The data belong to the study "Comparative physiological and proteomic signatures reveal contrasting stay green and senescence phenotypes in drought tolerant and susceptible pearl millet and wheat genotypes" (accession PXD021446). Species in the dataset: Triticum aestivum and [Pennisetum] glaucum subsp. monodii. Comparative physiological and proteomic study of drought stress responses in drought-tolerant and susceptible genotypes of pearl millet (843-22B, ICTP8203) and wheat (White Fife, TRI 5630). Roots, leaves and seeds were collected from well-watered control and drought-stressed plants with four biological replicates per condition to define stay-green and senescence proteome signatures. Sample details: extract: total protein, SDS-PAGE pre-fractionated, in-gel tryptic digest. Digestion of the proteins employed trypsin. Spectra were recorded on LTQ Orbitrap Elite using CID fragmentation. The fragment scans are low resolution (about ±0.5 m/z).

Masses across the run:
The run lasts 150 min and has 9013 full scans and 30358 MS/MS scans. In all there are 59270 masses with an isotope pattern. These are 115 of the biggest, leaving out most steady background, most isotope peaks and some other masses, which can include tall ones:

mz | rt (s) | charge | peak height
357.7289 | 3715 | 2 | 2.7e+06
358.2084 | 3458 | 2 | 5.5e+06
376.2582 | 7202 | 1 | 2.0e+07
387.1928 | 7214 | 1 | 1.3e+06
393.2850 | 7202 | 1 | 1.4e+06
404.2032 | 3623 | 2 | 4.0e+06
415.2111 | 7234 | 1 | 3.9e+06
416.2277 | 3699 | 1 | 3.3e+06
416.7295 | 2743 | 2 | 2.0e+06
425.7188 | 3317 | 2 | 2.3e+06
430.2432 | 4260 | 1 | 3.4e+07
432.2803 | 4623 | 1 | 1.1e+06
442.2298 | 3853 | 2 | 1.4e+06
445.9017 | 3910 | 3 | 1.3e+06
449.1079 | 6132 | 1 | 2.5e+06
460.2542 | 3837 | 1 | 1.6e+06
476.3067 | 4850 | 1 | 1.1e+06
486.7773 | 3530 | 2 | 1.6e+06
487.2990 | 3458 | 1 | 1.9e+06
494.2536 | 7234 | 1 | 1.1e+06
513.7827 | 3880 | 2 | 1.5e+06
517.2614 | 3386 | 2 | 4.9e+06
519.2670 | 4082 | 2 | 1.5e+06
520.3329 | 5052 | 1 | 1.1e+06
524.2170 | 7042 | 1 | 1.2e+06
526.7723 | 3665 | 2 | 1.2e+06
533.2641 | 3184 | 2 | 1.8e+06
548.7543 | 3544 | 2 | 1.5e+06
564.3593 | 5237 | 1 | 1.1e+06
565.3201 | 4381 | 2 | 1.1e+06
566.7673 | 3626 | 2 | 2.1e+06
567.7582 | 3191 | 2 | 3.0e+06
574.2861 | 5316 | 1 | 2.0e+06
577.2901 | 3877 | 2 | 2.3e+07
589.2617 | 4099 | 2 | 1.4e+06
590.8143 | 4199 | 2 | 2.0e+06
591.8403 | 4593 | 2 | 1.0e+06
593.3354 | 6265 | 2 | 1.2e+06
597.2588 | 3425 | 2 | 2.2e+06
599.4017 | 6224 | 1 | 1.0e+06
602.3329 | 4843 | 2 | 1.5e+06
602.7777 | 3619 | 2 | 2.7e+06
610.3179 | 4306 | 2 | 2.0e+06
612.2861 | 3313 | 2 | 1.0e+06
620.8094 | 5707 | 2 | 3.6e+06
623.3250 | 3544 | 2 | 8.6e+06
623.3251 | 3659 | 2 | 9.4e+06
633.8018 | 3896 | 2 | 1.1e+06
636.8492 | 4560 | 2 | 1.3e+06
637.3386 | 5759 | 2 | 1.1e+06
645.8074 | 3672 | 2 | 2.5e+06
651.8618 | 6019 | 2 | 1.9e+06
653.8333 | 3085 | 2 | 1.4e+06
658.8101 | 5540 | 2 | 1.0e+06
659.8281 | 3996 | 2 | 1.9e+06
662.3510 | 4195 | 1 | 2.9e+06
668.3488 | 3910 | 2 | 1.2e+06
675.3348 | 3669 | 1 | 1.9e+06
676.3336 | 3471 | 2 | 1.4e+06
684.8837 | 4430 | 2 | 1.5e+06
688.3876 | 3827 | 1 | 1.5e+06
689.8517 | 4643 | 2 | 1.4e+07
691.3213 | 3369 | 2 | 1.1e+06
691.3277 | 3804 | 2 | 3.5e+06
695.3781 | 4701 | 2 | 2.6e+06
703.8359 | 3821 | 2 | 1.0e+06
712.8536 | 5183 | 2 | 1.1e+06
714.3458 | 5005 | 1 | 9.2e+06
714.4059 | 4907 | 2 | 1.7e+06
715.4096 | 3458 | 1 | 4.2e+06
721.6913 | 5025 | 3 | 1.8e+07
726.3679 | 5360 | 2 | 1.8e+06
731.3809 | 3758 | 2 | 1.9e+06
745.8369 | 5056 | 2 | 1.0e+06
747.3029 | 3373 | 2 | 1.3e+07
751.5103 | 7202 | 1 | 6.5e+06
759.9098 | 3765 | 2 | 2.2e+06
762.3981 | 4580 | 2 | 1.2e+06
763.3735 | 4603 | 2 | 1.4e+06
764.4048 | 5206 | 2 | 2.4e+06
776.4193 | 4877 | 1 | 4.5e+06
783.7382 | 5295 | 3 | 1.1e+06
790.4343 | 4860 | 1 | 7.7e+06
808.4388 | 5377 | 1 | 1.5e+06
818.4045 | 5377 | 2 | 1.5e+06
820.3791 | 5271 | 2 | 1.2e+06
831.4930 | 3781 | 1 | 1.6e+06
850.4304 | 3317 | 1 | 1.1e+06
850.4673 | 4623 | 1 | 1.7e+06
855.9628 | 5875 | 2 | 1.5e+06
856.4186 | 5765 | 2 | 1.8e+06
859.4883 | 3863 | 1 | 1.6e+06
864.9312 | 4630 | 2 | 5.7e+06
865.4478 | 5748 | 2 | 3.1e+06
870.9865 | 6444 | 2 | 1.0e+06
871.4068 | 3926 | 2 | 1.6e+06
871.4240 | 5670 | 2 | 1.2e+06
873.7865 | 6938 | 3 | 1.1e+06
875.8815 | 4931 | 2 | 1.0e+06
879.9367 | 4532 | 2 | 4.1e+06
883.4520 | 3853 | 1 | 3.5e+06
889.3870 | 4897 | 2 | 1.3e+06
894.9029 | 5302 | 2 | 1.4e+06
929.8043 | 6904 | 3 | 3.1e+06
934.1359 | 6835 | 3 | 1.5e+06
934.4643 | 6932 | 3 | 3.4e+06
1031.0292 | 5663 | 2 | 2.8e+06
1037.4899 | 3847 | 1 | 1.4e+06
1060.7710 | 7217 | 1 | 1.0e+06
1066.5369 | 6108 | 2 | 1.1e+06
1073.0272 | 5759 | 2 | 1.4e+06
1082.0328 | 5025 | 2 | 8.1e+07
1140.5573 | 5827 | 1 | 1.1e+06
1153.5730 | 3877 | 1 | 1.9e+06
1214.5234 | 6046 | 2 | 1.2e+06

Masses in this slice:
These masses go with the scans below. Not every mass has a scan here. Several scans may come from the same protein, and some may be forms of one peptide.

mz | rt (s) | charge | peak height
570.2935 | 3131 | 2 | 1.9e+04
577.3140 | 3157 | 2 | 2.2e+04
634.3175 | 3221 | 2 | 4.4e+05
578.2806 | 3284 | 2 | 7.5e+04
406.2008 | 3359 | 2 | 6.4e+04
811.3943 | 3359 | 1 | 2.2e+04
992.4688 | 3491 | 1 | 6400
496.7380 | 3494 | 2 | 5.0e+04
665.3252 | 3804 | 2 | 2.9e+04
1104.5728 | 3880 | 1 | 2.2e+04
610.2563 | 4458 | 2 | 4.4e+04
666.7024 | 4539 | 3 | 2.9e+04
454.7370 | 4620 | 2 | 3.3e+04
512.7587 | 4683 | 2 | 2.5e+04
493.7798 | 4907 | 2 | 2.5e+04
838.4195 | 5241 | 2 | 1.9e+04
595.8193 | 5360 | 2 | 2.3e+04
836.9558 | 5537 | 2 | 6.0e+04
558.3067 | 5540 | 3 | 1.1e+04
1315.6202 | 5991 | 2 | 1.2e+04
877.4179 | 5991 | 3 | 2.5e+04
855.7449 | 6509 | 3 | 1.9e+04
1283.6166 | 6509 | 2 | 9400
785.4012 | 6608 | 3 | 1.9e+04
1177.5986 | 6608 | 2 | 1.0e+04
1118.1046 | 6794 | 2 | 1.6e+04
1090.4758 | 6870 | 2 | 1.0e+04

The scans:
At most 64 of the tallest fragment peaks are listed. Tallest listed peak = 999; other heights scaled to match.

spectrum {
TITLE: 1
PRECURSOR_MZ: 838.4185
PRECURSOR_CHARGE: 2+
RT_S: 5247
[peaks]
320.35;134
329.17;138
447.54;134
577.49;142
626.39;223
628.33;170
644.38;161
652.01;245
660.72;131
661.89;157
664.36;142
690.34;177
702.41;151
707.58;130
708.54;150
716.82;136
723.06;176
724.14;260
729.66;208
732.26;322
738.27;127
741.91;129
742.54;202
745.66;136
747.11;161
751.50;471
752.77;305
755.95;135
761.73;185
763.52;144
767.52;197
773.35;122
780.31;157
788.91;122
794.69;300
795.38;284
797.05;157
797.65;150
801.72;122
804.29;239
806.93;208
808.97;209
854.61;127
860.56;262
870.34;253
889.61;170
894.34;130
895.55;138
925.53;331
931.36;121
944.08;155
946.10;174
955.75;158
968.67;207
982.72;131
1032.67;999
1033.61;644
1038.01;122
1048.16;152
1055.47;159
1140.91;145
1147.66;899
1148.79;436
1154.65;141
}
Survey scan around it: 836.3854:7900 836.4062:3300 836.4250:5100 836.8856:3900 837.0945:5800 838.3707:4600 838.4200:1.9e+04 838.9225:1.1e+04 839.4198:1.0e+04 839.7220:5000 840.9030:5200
Match: SIQSLDPLASSSWER - very high, 99%
From: Protein ROOT HAIR DEFECTIVE 3 homolog (LOC123069972, A0A077S025, Triticum aestivum)
Marked peaks: 1032.67: y9, 1147.66: y10, 1033.61: y9 13C, 751.50: y6, 1148.79: y10 13C, 925.53: b9, 626.39: b6-18, 644.38: b6, 577.49: y4, 664.36: y5, 329.17: b3, 854.61: b8

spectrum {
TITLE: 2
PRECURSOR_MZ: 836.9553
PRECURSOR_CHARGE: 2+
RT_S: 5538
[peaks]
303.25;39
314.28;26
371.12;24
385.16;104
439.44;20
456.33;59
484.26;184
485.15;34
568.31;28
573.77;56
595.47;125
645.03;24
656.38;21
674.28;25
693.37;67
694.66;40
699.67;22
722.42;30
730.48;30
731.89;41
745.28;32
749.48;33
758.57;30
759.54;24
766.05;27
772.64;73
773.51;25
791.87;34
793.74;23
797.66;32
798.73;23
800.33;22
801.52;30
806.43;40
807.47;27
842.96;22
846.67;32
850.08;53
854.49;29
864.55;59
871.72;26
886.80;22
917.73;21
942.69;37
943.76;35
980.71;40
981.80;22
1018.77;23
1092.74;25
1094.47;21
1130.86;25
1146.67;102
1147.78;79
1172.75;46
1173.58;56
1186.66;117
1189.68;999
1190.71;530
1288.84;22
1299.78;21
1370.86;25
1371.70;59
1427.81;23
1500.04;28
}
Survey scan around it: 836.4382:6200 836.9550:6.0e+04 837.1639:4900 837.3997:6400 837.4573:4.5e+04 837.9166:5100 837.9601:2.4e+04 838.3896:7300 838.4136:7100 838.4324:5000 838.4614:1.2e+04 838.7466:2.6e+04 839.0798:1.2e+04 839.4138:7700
Match: AIEAVPDLK[+43.0058]NYLGAR - high, 90%
From: 60S ribosomal protein L6 (CFC21_083486, A0A9R1I8U5, Triticum aestivum)
Marked peaks: 1189.68: y10, 1190.71: y10 13C, 484.26: b5, 595.47: y10(2+), 385.16: b4, 693.37: y6, 864.55: y7, 456.33: a5, 980.71: b9, 303.25: y3, 485.15: b5 13C, 801.52: y14(2+), 314.28: b3, 1370.86: b12, 1092.74: y9, 645.03: y11(2+), 1427.81: b13, 1288.84: y11, 981.80: b9 13C

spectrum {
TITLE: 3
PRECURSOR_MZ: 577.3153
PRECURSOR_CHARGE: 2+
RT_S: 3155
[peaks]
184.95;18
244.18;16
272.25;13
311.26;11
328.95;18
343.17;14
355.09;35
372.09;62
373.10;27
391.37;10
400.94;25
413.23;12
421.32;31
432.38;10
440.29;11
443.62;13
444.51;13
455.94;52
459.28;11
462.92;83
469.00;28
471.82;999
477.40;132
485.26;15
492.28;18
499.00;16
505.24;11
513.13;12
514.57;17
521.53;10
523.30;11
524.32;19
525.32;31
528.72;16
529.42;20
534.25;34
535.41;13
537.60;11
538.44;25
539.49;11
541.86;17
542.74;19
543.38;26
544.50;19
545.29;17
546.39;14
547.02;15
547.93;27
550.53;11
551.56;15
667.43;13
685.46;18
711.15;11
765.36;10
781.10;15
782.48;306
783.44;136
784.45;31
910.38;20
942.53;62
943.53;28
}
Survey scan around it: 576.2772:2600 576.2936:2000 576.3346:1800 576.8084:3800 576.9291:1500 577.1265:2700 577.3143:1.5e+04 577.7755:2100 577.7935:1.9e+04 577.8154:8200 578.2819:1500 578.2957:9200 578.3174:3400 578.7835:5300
Match: unidentified

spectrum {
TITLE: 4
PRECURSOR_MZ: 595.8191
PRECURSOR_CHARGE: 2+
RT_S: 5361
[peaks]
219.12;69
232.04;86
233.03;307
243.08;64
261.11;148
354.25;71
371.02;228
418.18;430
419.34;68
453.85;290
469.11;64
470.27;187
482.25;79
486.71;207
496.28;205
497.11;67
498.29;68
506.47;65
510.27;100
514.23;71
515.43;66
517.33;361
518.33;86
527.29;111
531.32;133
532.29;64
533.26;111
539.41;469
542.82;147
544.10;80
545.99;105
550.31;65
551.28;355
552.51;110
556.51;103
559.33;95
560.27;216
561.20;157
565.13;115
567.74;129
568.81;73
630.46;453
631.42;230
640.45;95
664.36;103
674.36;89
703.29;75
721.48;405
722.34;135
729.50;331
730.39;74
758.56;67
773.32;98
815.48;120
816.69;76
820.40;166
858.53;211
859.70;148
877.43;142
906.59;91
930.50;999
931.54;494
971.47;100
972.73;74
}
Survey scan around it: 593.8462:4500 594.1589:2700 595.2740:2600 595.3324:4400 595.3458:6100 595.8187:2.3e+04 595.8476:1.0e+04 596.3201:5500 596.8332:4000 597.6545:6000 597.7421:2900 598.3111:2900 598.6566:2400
Match: LFN[+0.9840]GQIVWGR - very high, 98%
From: Purple acid phosphatase (LOC123085077, A0A3B6HSU8, Triticum aestivum)
Marked peaks: 930.50: y8, 931.54: y8 13C, 539.41: y9(2+), 630.46: y5, 418.18: y3, 517.33: y4, 233.03: a2, 631.42: y5 13C, 261.11: b2, 815.48: y7, 533.26: a5, 773.32: b7, 674.36: b6, 232.04: y2, 518.33: y4 13C, 419.34: y3 13C, 758.56: y6, 243.08: b2-18

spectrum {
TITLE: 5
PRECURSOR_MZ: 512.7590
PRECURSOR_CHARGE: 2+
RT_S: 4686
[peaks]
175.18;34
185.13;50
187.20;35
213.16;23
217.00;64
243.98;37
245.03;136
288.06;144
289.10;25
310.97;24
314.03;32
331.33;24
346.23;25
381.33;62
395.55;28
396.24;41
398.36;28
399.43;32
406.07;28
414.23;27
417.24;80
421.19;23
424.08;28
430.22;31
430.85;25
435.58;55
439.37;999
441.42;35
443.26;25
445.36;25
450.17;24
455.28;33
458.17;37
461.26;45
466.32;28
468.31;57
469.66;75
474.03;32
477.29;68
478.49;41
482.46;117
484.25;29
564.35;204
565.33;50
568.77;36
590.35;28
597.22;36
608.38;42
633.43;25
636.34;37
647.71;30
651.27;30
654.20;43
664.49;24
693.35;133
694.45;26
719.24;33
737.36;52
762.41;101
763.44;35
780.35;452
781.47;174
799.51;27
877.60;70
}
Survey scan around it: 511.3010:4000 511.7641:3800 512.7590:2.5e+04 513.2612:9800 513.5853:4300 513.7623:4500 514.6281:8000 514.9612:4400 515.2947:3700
Match: FPSEFELR - very high, 99%
From: SelT-like protein (CFC21_036812, A0A9R1F9W0, Triticum aestivum)
Marked peaks: 439.37: y7(2+), 780.35: y6, 564.35: y4, 781.47: y6 13C, 288.06: y2, 245.03: b2, 693.35: y5, 762.41: y6-18, 417.24: y3, 737.36: b6, 565.33: y4 13C, 461.26: b4, 608.38: b5, 175.18: y1, 719.24: b6-18, 590.35: b5-18, 694.45: y5 13C, 443.26: b4-18

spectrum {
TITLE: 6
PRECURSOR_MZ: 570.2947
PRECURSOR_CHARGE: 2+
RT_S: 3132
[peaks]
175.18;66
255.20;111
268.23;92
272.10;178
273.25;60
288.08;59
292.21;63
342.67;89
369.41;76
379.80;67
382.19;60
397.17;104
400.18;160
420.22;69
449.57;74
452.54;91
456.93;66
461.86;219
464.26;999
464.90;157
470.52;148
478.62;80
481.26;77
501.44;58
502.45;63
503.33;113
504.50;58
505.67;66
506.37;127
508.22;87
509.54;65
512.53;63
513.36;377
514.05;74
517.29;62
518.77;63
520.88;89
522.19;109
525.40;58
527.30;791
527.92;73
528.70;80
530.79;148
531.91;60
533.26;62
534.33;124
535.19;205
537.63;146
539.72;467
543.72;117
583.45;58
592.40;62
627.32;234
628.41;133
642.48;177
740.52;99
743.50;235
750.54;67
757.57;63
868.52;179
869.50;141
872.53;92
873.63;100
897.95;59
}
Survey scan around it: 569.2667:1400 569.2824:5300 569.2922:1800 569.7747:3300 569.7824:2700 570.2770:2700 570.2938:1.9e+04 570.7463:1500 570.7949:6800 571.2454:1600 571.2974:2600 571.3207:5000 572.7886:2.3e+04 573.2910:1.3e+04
Match: [-17.0265]-QRETELQPR - very high, 99%
From: Protein ROOT HAIR DEFECTIVE 3 homolog (LOC123069972, A0A077S025, Triticum aestivum)
Marked peaks: 513.36: y4, 743.50: y6, 627.32: b5, 868.52: b7, 272.10: y2, 642.48: y5, 400.18: y3, 255.20: y2-17, 397.17: b3, 740.52: b6, 268.23: b2, 872.53: y7, 481.26: b4-17, 175.18: y1, 382.19: y3-18

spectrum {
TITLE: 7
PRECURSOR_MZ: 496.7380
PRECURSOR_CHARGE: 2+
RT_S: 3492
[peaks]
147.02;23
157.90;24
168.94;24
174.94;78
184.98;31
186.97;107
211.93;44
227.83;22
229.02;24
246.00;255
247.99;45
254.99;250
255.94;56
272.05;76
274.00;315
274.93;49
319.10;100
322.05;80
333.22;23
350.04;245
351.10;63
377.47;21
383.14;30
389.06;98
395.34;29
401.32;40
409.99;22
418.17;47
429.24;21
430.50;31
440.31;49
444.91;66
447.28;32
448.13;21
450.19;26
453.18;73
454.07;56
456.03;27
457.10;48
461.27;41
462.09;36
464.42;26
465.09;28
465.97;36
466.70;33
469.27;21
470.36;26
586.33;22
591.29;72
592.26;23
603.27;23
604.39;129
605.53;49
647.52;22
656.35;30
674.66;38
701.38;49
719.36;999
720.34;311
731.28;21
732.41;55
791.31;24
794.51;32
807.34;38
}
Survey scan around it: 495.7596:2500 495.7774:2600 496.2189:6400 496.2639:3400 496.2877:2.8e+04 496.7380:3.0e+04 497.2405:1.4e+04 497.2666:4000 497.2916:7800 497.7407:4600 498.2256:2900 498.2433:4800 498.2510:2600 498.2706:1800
Match: SWDEGVATK - very high, 99%
From: Glutaredoxin-dependent peroxiredoxin (CFC21_041050, A0A9R1FIU1, Triticum aestivum)
Marked peaks: 719.36: y7, 274.00: b2, 720.34: y7 13C, 246.00: a2, 604.39: y6, 319.10: y3, 389.06: b3, 701.38: y7-18, 605.53: y6 13C, 418.17: y4, 247.99: y2, 147.02: y1, 586.33: y6-18

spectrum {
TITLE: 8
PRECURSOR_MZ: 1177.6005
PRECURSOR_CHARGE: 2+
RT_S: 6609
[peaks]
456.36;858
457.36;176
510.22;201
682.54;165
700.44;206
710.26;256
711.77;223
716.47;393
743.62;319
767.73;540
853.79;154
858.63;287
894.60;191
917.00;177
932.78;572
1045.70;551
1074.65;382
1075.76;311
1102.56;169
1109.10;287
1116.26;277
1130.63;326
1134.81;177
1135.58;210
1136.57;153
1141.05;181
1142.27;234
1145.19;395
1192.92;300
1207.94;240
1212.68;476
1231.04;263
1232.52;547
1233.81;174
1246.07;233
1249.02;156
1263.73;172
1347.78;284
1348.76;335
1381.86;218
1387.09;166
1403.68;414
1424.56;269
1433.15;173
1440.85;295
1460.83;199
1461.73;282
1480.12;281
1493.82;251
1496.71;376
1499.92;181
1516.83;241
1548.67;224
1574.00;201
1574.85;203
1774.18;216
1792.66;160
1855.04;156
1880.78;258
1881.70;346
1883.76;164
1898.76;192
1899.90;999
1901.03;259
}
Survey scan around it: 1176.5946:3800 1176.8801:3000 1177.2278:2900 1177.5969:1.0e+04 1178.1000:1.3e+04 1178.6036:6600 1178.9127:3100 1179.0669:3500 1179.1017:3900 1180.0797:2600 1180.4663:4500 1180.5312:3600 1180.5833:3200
Match: ALAEPVEALLDSASEDTWPAIR - very high, 99%
From: Protein ROOT HAIR DEFECTIVE 3 homolog (LOC123069972, A0A077S025, Triticum aestivum)
Marked peaks: 456.36: y4, 1232.52: y11, 1074.65: y9, 1496.71: b15, 743.62: y6, 1075.76: y9 13C, 858.63: y7, 1347.78: y12, 710.26: b7, 1142.27: y21(2+), 1774.18: y16, 1574.85: y14 13C, 1574.00: y14, 1460.83: y13, 1898.76: b18, 894.60: b9, 457.36: y4 13C, 682.54: a7, 1855.04: y17-18

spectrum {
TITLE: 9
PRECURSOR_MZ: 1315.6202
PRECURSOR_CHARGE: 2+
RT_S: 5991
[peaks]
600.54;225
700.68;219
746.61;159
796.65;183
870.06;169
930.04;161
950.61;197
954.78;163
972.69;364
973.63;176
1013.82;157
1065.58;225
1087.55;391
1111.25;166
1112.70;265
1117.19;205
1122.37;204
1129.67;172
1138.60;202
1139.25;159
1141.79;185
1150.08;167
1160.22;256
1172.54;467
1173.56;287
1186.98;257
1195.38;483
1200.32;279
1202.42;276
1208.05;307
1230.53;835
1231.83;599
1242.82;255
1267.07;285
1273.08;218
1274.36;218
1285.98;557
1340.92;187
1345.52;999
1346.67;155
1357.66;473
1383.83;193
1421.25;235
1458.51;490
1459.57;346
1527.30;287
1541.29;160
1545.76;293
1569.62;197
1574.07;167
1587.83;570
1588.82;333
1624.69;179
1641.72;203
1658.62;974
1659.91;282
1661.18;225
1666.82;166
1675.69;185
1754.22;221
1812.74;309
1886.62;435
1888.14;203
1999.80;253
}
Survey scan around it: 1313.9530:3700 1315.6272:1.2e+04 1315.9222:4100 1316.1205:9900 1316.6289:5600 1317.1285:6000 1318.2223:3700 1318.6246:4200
Match: VVIFGDLGK[+43.0058]AEIDGSNEYNDFER - low, 40% / another sequence or form - low, 60%
From: Purple acid phosphatase (LOC123085077, A0A3B6HSU8, Triticum aestivum), if the peptide is right
Marked peaks: 1345.52: y11, 1658.62: y14, 1230.53: y10, 1587.83: y13, 1458.51: y12, 1172.54: b11, 1886.62: y16, 972.69: b9, 1459.57: y12 13C, 1588.82: y13 13C, 1160.22: y20(2+), 1999.80: y17, 1641.72: b16-17 or y14-17, 1569.62: y13-18, 1383.83: b13-17, 973.63: b9 13C, 1346.67: y11 13C

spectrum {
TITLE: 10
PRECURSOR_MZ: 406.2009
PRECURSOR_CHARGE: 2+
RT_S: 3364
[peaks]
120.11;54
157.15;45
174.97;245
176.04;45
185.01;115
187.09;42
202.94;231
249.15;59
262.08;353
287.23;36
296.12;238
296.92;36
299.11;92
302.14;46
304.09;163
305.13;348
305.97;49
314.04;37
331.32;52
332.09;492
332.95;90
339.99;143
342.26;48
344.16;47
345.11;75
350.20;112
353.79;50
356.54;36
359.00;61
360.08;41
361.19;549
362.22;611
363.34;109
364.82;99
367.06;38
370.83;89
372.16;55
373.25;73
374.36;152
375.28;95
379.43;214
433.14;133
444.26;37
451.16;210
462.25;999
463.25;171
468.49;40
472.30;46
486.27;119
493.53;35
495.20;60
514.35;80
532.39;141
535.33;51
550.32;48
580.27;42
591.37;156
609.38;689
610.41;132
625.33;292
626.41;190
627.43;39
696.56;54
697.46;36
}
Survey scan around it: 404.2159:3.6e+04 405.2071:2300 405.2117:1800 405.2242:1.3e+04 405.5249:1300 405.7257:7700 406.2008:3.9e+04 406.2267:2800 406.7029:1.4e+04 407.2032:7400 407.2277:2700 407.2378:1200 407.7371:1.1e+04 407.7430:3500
Match: DSFTVSR - very high, 99%
From: Purple acid phosphatase (LOC123085077, A0A3B6HSU8, Triticum aestivum)
Marked peaks: 462.25: y4, 609.38: y5, 361.19: y3, 332.09: b3-18, 262.08: y2, 305.13: y5(2+), 174.97: y1 or a2, 202.94: b2, 451.16: b4, 463.25: y4 13C, 591.37: y5-18, 433.14: b4-18, 610.41: y5 13C, 185.01: b2-18, 350.20: b3, 120.11: imm(F), 550.32: b5, 344.16: y3-17, 157.15: y1-18, 444.26: y4-18

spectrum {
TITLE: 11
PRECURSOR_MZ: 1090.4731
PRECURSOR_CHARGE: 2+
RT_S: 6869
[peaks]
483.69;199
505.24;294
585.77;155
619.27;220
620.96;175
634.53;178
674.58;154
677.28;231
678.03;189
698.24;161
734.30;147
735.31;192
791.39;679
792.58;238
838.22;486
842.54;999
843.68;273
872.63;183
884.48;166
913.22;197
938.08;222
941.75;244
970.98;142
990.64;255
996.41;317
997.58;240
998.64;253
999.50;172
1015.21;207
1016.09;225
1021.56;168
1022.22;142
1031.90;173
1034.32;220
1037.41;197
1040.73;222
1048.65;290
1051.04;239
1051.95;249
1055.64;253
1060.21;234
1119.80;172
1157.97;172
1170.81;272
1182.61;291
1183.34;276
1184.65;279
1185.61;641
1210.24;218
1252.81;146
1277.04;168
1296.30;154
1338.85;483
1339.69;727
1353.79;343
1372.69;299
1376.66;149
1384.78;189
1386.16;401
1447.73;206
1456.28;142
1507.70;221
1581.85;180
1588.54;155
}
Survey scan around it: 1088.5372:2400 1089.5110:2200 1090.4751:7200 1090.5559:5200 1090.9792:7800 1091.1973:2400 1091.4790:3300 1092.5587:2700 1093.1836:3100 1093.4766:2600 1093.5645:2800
Match: unassigned

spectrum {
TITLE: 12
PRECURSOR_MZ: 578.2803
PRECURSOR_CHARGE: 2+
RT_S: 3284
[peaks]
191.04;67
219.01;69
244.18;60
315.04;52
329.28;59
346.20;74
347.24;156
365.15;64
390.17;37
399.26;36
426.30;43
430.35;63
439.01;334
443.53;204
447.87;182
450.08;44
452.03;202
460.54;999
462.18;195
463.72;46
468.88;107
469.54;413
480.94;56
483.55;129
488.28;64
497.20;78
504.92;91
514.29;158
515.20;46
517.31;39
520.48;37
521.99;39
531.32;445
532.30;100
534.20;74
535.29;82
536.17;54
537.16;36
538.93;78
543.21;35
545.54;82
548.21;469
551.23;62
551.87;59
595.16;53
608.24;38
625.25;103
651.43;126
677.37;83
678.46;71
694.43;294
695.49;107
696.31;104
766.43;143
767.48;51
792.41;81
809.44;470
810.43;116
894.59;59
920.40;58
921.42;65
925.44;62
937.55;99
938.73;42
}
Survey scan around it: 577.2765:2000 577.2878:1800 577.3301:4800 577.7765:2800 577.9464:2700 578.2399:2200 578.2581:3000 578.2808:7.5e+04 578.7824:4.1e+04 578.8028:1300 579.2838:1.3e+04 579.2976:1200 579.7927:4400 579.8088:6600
Match: no reliable match

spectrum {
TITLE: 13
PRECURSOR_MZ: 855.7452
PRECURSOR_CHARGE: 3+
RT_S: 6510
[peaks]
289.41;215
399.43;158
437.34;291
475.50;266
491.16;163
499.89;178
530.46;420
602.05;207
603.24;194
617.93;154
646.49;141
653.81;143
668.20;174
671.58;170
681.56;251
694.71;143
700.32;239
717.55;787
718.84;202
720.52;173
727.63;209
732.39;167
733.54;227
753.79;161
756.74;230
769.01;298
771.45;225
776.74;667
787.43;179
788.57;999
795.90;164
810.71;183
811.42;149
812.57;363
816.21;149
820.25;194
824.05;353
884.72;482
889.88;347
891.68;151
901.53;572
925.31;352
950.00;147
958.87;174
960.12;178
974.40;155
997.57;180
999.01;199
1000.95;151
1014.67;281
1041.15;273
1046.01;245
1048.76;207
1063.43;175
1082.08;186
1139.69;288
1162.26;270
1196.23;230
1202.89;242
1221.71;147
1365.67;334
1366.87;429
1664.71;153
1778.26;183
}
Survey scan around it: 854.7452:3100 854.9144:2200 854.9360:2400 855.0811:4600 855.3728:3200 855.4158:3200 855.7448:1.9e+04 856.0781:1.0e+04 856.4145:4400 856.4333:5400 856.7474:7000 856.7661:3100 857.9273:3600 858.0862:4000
Match: LIGWGTSDAGEDYWLLANQWNR - very high, 99%
From: Peptidase C1A papain C-terminal domain-containing protein (LOC123090993, A0A3B6ILY8, Triticum aestivum)
Marked peaks: 788.57: y6, 717.55: y5, 776.74: b14(2+), 901.53: y7 or b9, 812.57: b8-18, 824.05: b15-18(2+) or y13-18(2+), 925.31: b17(2+), 889.88: b16(2+), 1365.67: b13, 1014.67: y8, 475.50: y3, 1046.01: b19(2+), 1196.23: b21(2+), 771.45: y6-17, 289.41: y2, 602.05: b12(2+), 1048.76: y18(2+), 997.57: y8-17, 1664.71: b15 or y13

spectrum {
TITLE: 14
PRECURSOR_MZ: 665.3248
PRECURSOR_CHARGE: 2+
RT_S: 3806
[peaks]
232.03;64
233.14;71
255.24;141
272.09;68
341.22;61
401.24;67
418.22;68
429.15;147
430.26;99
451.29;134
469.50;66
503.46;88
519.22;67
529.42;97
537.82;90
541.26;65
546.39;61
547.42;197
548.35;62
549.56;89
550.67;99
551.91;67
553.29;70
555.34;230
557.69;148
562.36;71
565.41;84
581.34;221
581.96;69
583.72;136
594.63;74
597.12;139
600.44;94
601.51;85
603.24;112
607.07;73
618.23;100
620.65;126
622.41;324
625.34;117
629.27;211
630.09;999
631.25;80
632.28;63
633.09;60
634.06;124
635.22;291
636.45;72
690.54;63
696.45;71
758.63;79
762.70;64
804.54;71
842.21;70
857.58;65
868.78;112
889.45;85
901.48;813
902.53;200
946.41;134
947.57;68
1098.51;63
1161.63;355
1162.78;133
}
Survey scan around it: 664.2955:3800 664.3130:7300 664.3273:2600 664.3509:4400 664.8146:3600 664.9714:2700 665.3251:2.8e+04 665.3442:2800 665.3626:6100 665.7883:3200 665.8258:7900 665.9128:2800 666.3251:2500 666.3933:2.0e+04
Match: APPYPGEDSLQR - high, 90%
From: Purple acid phosphatase (LOC123085077, A0A3B6HSU8, Triticum aestivum)
Marked peaks: 630.09: y11(2+), 901.48: y8, 1161.63: y10, 555.34: a6, 581.34: y10(2+), 902.53: y8 13C, 429.15: b4, 451.29: y8(2+), 1162.78: y10 13C, 618.23: y5, 600.44: y5-18, 503.46: y4, 565.41: b6-18, 804.54: y7, 401.24: a4

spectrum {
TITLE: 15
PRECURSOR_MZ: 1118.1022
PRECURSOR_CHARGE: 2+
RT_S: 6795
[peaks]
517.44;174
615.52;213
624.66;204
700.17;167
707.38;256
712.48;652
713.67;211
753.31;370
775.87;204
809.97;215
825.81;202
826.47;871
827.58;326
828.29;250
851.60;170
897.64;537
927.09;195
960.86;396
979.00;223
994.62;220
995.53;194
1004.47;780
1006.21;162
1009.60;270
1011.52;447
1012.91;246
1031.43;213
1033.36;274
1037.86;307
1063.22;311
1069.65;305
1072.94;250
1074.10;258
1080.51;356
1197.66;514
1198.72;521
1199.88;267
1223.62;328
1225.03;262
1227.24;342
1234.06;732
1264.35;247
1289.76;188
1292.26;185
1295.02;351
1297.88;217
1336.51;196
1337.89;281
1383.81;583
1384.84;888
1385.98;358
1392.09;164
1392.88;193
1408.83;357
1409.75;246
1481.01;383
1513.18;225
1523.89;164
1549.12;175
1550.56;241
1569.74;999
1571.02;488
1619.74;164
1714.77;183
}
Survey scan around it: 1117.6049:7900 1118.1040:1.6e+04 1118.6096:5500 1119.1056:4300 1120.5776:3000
Match: EVPILLGEWWNANPVEVIR as its M+1 isotope - very high, 98%
From: Laccase (LOC123071258, A0A9R1FMS0, Triticum aestivum)
Marked peaks: 1569.74: y13, 826.47: y7, 712.48: y6, 1383.81: y11, 897.64: y8, 1197.66: y10, 1011.52: y9, 1408.83: b12, 1223.62: b10, 827.58: y7 13C, 1337.89: b11, 1009.60: a9, 1409.75: b12 13C, 994.62: y9-17 or y17-18(2+), 615.52: y5, 713.67: y6 13C, 851.60: b8, 1619.74: b14

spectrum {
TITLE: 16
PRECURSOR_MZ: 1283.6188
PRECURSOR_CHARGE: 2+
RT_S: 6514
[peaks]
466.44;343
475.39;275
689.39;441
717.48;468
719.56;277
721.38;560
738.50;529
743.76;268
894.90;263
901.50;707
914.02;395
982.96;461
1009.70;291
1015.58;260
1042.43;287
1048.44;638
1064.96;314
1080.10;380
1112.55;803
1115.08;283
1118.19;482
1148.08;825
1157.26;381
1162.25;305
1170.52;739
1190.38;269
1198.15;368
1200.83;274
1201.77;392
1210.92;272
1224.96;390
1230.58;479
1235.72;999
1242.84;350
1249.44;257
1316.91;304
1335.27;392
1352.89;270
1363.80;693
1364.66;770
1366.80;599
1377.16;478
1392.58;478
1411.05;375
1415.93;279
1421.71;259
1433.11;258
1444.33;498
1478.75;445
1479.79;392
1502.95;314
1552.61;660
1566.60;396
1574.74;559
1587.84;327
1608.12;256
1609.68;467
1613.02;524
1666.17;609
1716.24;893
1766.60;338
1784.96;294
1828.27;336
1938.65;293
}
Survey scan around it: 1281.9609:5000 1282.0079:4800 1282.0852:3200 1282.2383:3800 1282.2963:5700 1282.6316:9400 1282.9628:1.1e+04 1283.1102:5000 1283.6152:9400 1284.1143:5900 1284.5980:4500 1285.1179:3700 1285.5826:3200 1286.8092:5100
Match: LIGWGTSDAGEDYWLLANQWNR as its M+1 isotope - low, 55% / LIGWGTSDAGEDYWLLAN[+0.9840]QWNR - very low, 10% / FWRLSPNWIWADSADTSSRDR - very low, 10% / another sequence or form - very low, 25%
From: Peptidase C1A papain C-terminal domain-containing protein (LOC123090993, A0A3B6ILY8, Triticum aestivum), if the peptide is right
Marked peaks (top candidate): 901.50: y7 or b9, 1363.80: y10, 1048.44: y18(2+), 717.48: y5, 1478.75: y11, 1479.79: y11 13C, 475.39: y3, 1200.83: y9

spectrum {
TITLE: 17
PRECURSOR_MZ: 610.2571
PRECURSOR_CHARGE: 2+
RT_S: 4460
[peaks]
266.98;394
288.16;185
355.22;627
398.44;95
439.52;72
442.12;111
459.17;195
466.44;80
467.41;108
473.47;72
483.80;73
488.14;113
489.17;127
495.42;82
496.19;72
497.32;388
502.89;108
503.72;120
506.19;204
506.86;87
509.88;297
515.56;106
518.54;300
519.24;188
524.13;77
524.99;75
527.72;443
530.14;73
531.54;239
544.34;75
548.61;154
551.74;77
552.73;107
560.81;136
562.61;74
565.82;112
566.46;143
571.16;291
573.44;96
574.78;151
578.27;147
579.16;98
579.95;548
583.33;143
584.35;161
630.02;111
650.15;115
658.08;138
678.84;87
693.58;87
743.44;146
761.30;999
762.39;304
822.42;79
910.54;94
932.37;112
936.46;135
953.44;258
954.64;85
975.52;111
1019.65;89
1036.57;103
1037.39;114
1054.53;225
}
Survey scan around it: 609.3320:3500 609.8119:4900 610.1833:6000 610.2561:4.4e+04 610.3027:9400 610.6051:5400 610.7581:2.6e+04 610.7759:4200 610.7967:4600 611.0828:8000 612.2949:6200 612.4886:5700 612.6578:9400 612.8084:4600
Match: DGDK[+43.0058]PHEMTF - high, 90%
From: 60S ribosomal protein L6 (CFC21_083486, A0A9R1I8U5, Triticum aestivum)
Marked peaks: 761.30: y6, 527.72: b9(2+), 266.98: y2, 762.39: y6 13C, 953.44: b8, 1054.53: b9, 459.17: b4, 288.16: b3, 936.46: b8-17, 1037.39: b9-17, 932.37: y7, 442.12: b4-17, 552.73: y9(2+), 398.44: y3, 954.64: b8 13C, 822.42: b7, 524.13: y8(2+)

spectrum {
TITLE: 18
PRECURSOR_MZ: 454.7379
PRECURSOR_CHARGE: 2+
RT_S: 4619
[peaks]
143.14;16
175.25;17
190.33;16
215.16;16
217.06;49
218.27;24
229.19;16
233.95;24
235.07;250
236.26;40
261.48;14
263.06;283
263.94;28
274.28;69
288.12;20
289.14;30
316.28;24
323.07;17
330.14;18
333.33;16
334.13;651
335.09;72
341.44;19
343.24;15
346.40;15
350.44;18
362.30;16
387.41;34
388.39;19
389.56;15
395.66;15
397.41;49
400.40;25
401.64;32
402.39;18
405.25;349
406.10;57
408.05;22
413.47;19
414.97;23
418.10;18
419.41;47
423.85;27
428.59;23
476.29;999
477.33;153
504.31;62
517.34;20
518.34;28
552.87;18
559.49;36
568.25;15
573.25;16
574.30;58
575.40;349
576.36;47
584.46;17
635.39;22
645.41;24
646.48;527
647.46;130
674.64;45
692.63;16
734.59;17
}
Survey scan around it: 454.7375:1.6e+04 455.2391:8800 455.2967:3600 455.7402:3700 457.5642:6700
Match: DFAVAMVR - very high, 99%
From: Peroxidase (LOC123040639, A0A3B6C0A2, Triticum aestivum)
Marked peaks: 476.29: y4, 334.13: b3, 646.48: y6, 575.40: y5, 405.25: y3, 263.06: b2, 235.07: a2, 477.33: y4 13C, 647.46: y6 13C, 274.28: y2, 504.31: b5, 406.10: y3 13C, 397.41: y7(2+), 576.36: y5 13C, 316.28: b3-18, 635.39: b6

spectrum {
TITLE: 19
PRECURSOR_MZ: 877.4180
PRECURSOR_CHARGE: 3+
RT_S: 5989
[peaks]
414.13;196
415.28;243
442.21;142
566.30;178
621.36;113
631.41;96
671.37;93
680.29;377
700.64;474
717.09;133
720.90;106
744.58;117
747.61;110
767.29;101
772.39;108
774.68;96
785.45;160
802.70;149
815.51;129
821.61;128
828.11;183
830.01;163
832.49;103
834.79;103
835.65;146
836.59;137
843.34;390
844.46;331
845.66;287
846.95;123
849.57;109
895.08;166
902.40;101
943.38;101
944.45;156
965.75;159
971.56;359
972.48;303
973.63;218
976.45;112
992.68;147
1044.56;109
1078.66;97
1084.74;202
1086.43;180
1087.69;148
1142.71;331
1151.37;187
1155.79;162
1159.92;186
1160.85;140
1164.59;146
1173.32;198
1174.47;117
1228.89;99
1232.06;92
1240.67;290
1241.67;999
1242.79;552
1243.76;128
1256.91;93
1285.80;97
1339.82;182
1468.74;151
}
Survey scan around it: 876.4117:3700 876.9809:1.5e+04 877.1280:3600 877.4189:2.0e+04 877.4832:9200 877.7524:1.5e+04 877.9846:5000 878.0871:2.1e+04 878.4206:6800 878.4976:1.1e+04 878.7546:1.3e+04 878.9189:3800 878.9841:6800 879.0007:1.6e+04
Match: unassigned

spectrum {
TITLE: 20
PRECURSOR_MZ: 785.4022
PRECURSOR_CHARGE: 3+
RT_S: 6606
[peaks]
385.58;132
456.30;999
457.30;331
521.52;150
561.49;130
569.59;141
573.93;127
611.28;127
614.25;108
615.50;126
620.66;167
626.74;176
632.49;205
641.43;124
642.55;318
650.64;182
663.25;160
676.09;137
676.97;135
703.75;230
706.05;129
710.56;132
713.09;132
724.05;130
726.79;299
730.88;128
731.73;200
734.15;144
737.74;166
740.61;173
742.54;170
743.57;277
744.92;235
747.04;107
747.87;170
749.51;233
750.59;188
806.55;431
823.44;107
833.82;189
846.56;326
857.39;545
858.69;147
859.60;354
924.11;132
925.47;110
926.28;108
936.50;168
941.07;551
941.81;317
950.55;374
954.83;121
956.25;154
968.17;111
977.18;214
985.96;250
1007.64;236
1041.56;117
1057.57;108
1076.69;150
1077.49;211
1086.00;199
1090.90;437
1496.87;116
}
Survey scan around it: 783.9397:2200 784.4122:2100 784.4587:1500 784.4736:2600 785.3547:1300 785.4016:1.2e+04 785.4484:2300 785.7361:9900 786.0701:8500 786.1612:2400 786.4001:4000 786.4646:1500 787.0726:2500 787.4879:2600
The same neutral mass as scan 8, in a different charge state and at about the same time. Recurring here: that scan's b7, b15, y4, y6 and y7.
Match: ALAEPVEALLDSASEDTWPAIR - high, 90%
From: Protein ROOT HAIR DEFECTIVE 3 homolog (LOC123069972, A0A077S025, Triticum aestivum)
Marked peaks: 456.30: y4, 941.07: b18-18(2+), 857.39: b17(2+), 1090.90: b21(2+), 806.55: b16(2+), 457.30: y4 13C, 642.55: y5, 743.57: y6, 985.96: y18(2+), 1007.64: b10, 1086.00: y20(2+), 858.69: y7, 710.56: b7, 730.88: y13(2+), 1496.87: b15, 1057.57: y9-17

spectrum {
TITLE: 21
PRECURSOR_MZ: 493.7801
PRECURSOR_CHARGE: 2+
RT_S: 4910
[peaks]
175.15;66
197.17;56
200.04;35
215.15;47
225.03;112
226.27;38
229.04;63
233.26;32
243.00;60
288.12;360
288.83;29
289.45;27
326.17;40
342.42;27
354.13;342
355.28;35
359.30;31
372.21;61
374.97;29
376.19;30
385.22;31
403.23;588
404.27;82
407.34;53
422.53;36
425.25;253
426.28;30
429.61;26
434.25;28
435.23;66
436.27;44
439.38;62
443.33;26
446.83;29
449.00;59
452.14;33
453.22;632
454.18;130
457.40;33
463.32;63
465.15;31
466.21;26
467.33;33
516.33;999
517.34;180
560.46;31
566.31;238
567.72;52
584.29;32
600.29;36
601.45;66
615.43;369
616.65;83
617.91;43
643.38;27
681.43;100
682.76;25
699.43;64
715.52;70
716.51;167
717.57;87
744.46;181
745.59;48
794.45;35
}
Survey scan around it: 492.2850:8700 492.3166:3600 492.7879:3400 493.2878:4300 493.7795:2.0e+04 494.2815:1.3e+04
Match: ELEVLDIR - very high, 99%
From: Uncharacterized protein (LOC123042857, A0A3B6CH35, Triticum aestivum)
Marked peaks: 516.33: y4, 453.22: b4-18, 403.23: y3, 615.43: y5, 288.12: y2, 354.13: b3-18, 566.31: b5-18, 744.46: y6, 517.34: y4 13C, 454.18: b4-18 13C, 225.03: b2-18, 681.43: b6-18, 404.27: y3 13C, 175.15: y1, 699.43: b6, 372.21: b3, 745.59: y6 13C, 215.15: a2, 355.28: b3-18 13C, 794.45: b7-18, 584.29: b5, 385.22: y3-18

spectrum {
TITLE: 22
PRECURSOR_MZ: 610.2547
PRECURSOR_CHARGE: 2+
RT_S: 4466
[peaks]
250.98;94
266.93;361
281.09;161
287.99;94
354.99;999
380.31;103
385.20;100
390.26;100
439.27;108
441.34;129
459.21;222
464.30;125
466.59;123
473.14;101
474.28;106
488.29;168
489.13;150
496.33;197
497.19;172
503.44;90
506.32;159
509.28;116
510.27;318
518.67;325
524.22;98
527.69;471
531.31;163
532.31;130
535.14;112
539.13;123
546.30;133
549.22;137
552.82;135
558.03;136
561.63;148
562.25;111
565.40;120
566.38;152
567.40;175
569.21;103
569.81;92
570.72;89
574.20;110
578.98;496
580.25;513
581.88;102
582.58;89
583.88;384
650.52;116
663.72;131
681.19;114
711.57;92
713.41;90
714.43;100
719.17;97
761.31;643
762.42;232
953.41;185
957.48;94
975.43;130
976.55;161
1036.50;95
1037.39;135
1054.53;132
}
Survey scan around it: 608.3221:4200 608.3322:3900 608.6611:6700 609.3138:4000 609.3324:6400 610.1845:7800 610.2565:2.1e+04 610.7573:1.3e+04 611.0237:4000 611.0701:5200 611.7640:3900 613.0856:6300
Match: unknown

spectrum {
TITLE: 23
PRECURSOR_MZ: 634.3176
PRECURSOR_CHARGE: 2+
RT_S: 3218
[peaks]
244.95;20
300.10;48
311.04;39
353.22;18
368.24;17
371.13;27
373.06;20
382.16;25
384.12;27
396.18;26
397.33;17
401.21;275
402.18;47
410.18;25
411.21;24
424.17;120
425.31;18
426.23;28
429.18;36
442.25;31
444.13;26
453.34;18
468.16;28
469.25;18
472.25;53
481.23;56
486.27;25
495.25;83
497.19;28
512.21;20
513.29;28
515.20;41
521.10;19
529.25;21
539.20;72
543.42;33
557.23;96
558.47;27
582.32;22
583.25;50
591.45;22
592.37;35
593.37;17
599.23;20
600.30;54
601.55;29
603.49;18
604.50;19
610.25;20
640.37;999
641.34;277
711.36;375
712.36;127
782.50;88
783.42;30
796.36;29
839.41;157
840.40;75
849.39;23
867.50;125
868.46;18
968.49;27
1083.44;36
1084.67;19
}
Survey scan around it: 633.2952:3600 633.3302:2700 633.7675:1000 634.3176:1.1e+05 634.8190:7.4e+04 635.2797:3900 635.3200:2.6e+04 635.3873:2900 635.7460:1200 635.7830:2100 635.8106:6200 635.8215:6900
Match: LADEGAAPAAPER - very high, 99%
From: Protein ROOT HAIR DEFECTIVE 3 homolog (LOC123069972, A0A077S025, Triticum aestivum)
Marked peaks: 640.37: y6, 711.36: y7, 641.34: y6 13C, 401.21: y3, 839.41: y9, 712.36: y7 13C, 867.50: b10, 557.23: b6, 782.50: y8, 840.40: y9 13C, 539.20: b6-18, 600.30: a7, 472.25: y4, 300.10: b3, 402.18: y3 13C, 1083.44: y11, 429.18: b4, 543.42: y5, 783.42: y8 13C, 796.36: b9, 468.16: b5-18, 384.12: y3-17, 968.49: y10, 486.27: b5, 849.39: b10-18, 529.25: a6, 610.25: b7-18, 868.46: b10 13C

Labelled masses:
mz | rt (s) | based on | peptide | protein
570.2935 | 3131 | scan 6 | [-17.0265]-QRETELQPR | Protein ROOT HAIR DEFECTIVE 3 homolog (A0A077S025)
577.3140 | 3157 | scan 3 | unknown | -
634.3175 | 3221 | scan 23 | LADEGAAPAAPER | Protein ROOT HAIR DEFECTIVE 3 homolog (A0A077S025)
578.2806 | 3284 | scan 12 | unknown | -
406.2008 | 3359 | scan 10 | DSFTVSR | Purple acid phosphatase (A0A3B6HSU8)
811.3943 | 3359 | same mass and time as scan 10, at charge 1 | DSFTVSR | Purple acid phosphatase (A0A3B6HSU8)
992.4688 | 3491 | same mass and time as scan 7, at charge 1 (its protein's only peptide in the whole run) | SWDEGVATK | Glutaredoxin-dependent peroxiredoxin (A0A9R1FIU1) (rests on one peptide)
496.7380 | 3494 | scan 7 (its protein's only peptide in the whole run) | SWDEGVATK | Glutaredoxin-dependent peroxiredoxin (A0A9R1FIU1) (rests on one peptide)
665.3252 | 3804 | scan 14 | APPYPGEDSLQR | Purple acid phosphatase (A0A3B6HSU8)
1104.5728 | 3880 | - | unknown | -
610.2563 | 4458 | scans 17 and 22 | DGDK[+43.0058]PHEMTF | 60S ribosomal protein L6 (A0A9R1I8U5)
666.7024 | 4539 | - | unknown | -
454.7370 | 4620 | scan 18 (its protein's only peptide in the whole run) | DFAVAMVR | Peroxidase (A0A3B6C0A2) (rests on one peptide)
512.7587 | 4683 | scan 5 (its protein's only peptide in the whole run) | FPSEFELR | SelT-like protein (A0A9R1F9W0) (rests on one peptide)
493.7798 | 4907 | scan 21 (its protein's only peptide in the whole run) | ELEVLDIR | Uncharacterized protein (A0A3B6CH35) (rests on one peptide)
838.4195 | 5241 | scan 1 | SIQSLDPLASSSWER | Protein ROOT HAIR DEFECTIVE 3 homolog (A0A077S025)
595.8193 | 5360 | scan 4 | LFN[+0.9840]GQIVWGR | Purple acid phosphatase (A0A3B6HSU8)
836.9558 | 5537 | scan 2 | AIEAVPDLK[+43.0058]NYLGAR | 60S ribosomal protein L6 (A0A9R1I8U5)
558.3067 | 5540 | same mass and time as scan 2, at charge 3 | AIEAVPDLK[+43.0058]NYLGAR | 60S ribosomal protein L6 (A0A9R1I8U5)
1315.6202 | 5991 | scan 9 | VVIFGDLGK[+43.0058]AEIDGSNEYNDFER (only a guess) | Purple acid phosphatase (A0A3B6HSU8), if the peptide is right
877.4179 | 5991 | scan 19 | unknown | -
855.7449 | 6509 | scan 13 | LIGWGTSDAGEDYWLLANQWNR | Peptidase C1A papain C-terminal domain-containing protein (A0A3B6ILY8)
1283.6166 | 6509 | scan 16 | LIGWGTSDAGEDYWLLANQWNR as its M+1 isotope (uncertain) | Peptidase C1A papain C-terminal domain-containing protein (A0A3B6ILY8), if the peptide is right
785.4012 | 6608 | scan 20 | ALAEPVEALLDSASEDTWPAIR | Protein ROOT HAIR DEFECTIVE 3 homolog (A0A077S025)
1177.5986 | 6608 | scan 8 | ALAEPVEALLDSASEDTWPAIR | Protein ROOT HAIR DEFECTIVE 3 homolog (A0A077S025)
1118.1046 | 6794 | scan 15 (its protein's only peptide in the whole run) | EVPILLGEWWNANPVEVIR as its M+1 isotope | Laccase (A0A9R1FMS0) (rests on one peptide)
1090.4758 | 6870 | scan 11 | unknown | -

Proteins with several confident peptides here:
- Scans 1, 6, 8, 20 and 23: 4 peptides of Protein ROOT HAIR DEFECTIVE 3 homolog (LOC123069972, A0A077S025, Triticum aestivum). These scans cover residues 464-485, 618-632 and 753-774 of its 805 residues.
- Scans 2 and 17: 2 peptides of 60S ribosomal protein L6 (CFC21_083486, A0A9R1I8U5, Triticum aestivum). These scans cover residues 191-205 and 210-219 of its 219 residues.
- Scans 4, 10 and 14: 3 peptides of Purple acid phosphatase (LOC123085077, A0A3B6HSU8, Triticum aestivum). These scans cover residues 293-302, 308-319 and 617-623 of its 643 residues. Scan 9 may belong here too.